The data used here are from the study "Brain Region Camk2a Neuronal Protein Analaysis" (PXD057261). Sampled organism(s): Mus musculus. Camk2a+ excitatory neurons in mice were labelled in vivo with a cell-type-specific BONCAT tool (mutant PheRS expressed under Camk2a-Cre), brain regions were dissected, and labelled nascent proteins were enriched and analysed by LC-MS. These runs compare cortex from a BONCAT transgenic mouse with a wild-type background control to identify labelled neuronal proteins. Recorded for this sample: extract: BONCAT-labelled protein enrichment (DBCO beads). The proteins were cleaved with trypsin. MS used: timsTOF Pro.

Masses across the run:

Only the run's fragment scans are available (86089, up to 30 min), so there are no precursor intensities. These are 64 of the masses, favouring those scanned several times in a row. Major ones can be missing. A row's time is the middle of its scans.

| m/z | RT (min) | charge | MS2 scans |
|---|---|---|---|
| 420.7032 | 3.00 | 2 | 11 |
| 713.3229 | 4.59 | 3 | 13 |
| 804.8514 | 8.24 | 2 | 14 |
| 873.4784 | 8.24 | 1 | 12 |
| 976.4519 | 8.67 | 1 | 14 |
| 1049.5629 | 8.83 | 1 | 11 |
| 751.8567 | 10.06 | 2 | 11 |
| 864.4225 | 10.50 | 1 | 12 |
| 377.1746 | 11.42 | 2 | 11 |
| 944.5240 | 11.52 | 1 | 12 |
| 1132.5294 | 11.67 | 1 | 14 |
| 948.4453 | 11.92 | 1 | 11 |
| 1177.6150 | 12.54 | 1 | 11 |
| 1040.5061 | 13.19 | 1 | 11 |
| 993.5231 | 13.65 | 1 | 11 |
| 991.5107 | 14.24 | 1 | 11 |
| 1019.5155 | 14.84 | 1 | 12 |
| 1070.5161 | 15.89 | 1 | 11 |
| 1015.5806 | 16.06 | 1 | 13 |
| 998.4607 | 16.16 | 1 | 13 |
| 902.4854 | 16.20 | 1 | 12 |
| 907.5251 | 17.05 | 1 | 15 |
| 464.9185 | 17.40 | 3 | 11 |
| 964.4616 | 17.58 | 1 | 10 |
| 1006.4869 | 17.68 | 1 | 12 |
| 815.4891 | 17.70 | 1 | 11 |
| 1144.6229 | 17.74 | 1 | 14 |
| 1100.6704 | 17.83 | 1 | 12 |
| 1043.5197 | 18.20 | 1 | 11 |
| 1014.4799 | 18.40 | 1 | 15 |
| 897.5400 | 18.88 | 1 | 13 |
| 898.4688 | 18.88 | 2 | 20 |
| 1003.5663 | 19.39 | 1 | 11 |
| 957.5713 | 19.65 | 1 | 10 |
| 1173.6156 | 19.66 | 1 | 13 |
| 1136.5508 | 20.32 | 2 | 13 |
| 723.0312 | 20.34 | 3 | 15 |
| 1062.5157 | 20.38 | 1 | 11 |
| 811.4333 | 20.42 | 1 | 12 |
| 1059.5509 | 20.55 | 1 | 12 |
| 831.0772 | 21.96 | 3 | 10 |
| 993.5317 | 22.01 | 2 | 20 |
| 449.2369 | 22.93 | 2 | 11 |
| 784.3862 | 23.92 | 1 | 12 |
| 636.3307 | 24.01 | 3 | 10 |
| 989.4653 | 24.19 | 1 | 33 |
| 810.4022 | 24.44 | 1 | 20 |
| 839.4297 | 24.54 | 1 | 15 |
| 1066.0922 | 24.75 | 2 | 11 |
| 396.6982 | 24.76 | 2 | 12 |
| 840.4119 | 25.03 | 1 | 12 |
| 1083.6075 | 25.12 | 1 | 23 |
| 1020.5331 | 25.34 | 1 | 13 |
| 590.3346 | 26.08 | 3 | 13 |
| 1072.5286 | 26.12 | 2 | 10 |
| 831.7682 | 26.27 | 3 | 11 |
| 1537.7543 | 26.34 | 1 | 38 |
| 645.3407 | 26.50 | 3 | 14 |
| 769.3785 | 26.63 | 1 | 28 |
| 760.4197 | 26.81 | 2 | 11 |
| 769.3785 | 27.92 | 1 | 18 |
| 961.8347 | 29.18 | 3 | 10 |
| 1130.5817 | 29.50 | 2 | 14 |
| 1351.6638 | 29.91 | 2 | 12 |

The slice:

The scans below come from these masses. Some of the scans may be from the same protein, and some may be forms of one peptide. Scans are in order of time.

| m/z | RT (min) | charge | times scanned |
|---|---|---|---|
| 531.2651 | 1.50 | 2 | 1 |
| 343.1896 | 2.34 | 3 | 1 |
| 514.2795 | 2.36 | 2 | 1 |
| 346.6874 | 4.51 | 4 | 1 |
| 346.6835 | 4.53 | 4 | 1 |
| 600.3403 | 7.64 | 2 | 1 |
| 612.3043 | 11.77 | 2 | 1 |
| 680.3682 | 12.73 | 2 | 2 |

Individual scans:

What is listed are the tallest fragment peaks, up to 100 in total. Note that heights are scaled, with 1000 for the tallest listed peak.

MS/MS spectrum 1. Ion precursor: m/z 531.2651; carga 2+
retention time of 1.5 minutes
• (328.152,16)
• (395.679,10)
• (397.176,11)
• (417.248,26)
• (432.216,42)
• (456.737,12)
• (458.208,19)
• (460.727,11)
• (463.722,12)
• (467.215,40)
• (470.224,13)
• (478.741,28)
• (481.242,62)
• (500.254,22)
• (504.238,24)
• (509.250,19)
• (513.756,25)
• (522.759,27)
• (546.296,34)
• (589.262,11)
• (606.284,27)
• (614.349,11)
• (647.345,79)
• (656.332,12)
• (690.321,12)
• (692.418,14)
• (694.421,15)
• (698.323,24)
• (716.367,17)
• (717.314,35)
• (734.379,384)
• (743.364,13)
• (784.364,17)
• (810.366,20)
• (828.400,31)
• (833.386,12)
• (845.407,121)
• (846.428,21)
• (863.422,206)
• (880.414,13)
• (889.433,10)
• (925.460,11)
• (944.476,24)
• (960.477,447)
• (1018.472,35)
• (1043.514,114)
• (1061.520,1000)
Assigned peaks: 546.296 (y4), 647.345 (y5), 734.379 (y6), 863.422 (y7), 432.216 (y7++), 960.477 (y8), 328.152 (b3), 458.208 (b8++), 716.367 (y6-H2O), 845.407 (y7-H2O), 397.176 (b4-H2O), 522.759 (prec-NH3++), 1061.520 (prec)
Possible identities:
1. TPESTENRK (confidence 99%)

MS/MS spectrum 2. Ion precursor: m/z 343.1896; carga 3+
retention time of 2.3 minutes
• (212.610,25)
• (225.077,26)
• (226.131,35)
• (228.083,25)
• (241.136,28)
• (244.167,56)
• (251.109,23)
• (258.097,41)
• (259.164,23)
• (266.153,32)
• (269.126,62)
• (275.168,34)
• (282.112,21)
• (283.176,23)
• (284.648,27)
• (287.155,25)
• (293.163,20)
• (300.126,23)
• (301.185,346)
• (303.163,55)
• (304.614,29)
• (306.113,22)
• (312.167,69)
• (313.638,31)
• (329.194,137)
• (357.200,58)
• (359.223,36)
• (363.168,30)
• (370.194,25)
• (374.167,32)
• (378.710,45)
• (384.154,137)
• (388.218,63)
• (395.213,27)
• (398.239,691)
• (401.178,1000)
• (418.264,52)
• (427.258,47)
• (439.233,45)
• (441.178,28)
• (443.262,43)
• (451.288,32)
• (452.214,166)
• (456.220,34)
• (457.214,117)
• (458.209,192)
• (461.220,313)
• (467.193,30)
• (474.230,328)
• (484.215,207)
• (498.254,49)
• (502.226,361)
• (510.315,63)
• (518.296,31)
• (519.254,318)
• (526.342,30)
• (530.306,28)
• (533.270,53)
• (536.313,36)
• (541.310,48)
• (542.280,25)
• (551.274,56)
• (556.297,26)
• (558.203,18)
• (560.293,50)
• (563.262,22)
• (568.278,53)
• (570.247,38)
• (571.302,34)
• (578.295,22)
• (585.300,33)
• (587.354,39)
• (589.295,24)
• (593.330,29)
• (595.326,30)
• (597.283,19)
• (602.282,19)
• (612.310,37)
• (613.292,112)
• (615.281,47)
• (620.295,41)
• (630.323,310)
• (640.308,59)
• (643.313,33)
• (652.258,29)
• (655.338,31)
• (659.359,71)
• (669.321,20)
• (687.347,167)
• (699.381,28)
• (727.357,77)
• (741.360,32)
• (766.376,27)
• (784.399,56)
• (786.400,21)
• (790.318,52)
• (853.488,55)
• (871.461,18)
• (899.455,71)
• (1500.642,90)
Assigned peaks: 244.167 (y2), 301.185 (y3), 398.239 (y4), 526.342 (y5), 871.461 (y8), 401.178 (b3), 502.226 (b4), 630.323 (b5), 784.399 (b7), 283.176 (y3-H2O), 269.126 (b2-NH3), 384.154 (b3-NH3), 484.215 (b4-H2O), 612.310 (b5-H2O), 613.292 (b5-NH3), 766.376 (b7-H2O), 474.230 (a4)
Possible identities:
1. REDTKPGPK (confidence 99%)

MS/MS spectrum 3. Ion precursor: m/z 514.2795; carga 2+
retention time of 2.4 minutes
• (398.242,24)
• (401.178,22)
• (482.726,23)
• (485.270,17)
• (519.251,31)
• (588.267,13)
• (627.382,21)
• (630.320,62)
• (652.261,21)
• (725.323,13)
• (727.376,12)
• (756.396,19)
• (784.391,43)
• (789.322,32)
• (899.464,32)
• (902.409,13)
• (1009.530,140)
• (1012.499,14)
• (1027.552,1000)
Same neutral mass as scan 2, in a different charge state and at about the same time. Recurring here: scan 2's b3, b5, b7 and y4.
Assigned peaks: 398.242 (y4), 627.382 (y6), 401.178 (b3), 630.320 (b5), 727.376 (b6), 784.391 (b7), 756.396 (a7), 1027.552 (prec)
Possible identities:
1. REDTKPGPK (confidence 90%)

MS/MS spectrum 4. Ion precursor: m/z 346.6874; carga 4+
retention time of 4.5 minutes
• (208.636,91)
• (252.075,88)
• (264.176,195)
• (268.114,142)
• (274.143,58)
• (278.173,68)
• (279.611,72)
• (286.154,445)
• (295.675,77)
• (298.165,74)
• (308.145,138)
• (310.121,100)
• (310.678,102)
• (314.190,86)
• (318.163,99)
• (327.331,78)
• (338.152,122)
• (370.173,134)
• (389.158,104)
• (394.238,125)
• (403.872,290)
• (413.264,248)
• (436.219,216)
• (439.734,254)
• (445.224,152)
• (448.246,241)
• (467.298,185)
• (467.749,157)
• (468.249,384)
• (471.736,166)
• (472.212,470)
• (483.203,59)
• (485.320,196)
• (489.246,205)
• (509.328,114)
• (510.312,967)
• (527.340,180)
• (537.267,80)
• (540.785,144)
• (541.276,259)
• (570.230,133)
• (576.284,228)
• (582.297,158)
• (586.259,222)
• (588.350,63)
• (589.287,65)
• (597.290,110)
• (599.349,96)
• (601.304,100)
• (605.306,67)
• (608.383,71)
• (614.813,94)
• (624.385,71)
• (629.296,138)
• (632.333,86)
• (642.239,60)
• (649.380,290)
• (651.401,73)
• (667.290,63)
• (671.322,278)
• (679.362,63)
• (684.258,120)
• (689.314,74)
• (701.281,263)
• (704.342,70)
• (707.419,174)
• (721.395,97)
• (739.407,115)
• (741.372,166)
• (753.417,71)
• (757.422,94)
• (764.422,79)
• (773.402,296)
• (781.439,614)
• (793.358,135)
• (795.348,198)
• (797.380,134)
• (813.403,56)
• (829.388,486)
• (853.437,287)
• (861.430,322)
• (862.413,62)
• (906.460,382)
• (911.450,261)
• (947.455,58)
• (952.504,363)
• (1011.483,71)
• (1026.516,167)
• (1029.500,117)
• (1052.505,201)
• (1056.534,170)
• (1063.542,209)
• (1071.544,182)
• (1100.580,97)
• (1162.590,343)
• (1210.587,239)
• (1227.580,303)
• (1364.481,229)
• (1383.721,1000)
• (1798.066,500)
Assigned peaks: 527.340 (y4), 264.176 (y4++), 286.154 (b2), 472.212 (b4), 586.259 (b5), 701.281 (b6), 605.306 (b10++), 403.872 (b10+++), 314.190 (y2-NH3), 413.264 (y3-NH3), 509.328 (y4-H2O), 510.312 (y4-NH3), 781.439 (y6-NH3), 448.246 (y7-NH3++), 952.504 (y8-NH3), 540.785 (y9-H2O++), 541.276 (y9-NH3++), 1210.587 (y10-NH3), 684.258 (b6-NH3), 1383.721 (prec)
Possible identities:
1. REEGNDRPVRR (confidence 98%)

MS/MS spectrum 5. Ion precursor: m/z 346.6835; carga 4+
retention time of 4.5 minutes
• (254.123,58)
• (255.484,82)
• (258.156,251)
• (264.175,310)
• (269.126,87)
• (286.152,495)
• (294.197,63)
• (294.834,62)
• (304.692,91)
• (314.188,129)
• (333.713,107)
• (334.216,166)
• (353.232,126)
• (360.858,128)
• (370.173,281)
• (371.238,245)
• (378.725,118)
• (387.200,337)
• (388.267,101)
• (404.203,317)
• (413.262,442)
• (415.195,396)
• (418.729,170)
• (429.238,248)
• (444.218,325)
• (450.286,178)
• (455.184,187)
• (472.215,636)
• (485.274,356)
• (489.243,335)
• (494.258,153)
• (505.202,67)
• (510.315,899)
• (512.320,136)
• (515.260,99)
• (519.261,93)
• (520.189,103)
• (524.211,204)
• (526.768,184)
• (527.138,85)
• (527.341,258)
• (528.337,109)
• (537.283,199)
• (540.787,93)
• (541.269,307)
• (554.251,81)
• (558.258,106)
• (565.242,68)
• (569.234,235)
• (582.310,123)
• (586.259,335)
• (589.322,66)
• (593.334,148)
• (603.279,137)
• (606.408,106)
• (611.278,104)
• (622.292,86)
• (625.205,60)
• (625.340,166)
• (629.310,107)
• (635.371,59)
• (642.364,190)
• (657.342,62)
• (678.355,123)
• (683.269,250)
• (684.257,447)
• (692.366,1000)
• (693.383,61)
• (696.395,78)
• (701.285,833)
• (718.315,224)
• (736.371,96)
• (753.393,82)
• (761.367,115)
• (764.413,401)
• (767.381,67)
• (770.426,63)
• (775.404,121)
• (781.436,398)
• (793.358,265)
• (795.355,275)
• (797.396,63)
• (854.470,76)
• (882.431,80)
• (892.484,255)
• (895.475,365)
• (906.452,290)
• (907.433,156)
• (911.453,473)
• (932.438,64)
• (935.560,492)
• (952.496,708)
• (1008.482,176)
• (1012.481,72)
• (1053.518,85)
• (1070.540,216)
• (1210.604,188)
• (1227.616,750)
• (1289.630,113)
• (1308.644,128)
The same precursor as scan 4 and at about the same time. Recurring here: scan 4's b2, b4, b5, b6, y4 and y4++.
Assigned peaks: 527.341 (y4), 264.175 (y4++), 485.274 (y8++), 1227.616 (y10), 286.152 (b2), 415.195 (b3), 472.215 (b4), 586.259 (b5), 701.285 (b6), 1053.518 (b9), 413.262 (y3-NH3), 510.315 (y4-NH3), 333.713 (y5-NH3++), 781.436 (y6-NH3), 895.475 (y7-NH3), 952.496 (y8-NH3), 540.787 (y9-H2O++), 1210.604 (y10-NH3), 269.126 (b2-NH3), 455.184 (b4-NH3), 569.234 (b5-NH3), 683.269 (b6-H2O), 684.257 (b6-NH3), 258.156 (a2), 387.200 (a3), 444.218 (a4), 692.366 (prec++), 353.232 (int(RPV))
Possible identities:
1. REEGNDRPVRR (confidence 99%)

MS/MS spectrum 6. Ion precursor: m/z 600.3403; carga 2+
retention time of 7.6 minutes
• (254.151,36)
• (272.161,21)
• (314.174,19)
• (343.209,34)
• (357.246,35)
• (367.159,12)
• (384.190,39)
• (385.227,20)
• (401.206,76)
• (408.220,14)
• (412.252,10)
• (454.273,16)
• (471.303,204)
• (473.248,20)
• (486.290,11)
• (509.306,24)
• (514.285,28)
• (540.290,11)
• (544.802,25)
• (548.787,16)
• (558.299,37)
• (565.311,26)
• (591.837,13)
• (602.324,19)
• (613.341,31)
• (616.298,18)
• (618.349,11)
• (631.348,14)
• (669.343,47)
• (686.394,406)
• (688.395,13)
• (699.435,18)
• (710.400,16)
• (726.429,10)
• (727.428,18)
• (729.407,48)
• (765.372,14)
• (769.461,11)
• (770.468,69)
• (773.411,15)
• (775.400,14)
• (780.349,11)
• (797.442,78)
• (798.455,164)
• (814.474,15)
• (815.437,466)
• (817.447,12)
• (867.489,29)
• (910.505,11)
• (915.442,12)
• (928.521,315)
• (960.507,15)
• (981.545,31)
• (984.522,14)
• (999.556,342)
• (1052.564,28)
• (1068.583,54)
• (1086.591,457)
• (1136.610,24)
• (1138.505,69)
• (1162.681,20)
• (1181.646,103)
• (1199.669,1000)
Assigned peaks: 471.303 (y4), 686.394 (y6), 815.437 (y7), 408.220 (y7++), 928.521 (y8), 999.556 (y9), 1086.591 (y10), 272.161 (b3), 514.285 (b5), 454.273 (y4-NH3), 910.505 (y8-H2O), 981.545 (y9-H2O), 1068.583 (y10-H2O), 254.151 (b3-H2O), 486.290 (a5), 1199.669 (prec), 384.190 (int(SQPA)), 401.206 (int(SALE))
Possible identities:
1. ISALESQPARK (confidence 99%)

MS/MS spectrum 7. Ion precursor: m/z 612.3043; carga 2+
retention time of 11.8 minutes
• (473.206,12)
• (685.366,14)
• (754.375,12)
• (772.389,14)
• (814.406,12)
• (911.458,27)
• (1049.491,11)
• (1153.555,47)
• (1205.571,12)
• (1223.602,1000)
Assigned peaks: 1049.491 (b9), 685.366 (y5-NH3), 814.406 (y6-NH3), 911.458 (y7-NH3), 1223.602 (prec)
Possible identities:
1. (pyro)-QPSPEELRER (confidence 60%)

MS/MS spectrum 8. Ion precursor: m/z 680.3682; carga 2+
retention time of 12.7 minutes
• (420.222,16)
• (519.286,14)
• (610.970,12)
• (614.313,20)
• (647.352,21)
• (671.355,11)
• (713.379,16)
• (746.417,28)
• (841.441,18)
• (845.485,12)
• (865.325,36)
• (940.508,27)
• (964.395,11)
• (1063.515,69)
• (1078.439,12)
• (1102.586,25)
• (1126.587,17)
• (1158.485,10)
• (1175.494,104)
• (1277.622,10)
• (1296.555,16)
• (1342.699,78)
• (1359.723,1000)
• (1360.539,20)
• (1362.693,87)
Assigned peaks: 420.222 (y3), 519.286 (y4), 647.352 (y5), 746.417 (y6), 845.485 (y7), 1102.586 (y9), 614.313 (b5), 713.379 (b6), 841.441 (b7), 940.508 (b8), 1126.587 (b9), 671.355 (prec-H2O++), 1359.723 (prec)
Possible identities:
1. KEEQVVQVWSK (confidence 90%)

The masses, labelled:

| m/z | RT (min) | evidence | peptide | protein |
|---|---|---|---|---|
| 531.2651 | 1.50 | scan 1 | TPESTENRK | Prrc2c |
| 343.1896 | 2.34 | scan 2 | REDTKPGPK | Prrc2c |
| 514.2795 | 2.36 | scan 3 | REDTKPGPK | Prrc2c |
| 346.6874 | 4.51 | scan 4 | REEGNDRPVRR | Prrc2c |
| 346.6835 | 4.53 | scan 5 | REEGNDRPVRR | Prrc2c |
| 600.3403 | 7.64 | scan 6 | ISALESQPARK | Prrc2c |
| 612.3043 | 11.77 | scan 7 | (pyro)-QPSPEELRER (uncertain) | Prrc2c, if the peptide is right |
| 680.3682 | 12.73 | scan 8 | KEEQVVQVWSK | Prrc2c |

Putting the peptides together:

- Scans 1, 2, 3, 4, 5, 6 and 8: 5 peptides of Protein PRRC2C (Prrc2c, Q3TLH4). These scans cover residues 358-366, 887-897, 977-987, 1602-1610 and 1674-1684 of its 2846 residues. Scan 7 may belong here too.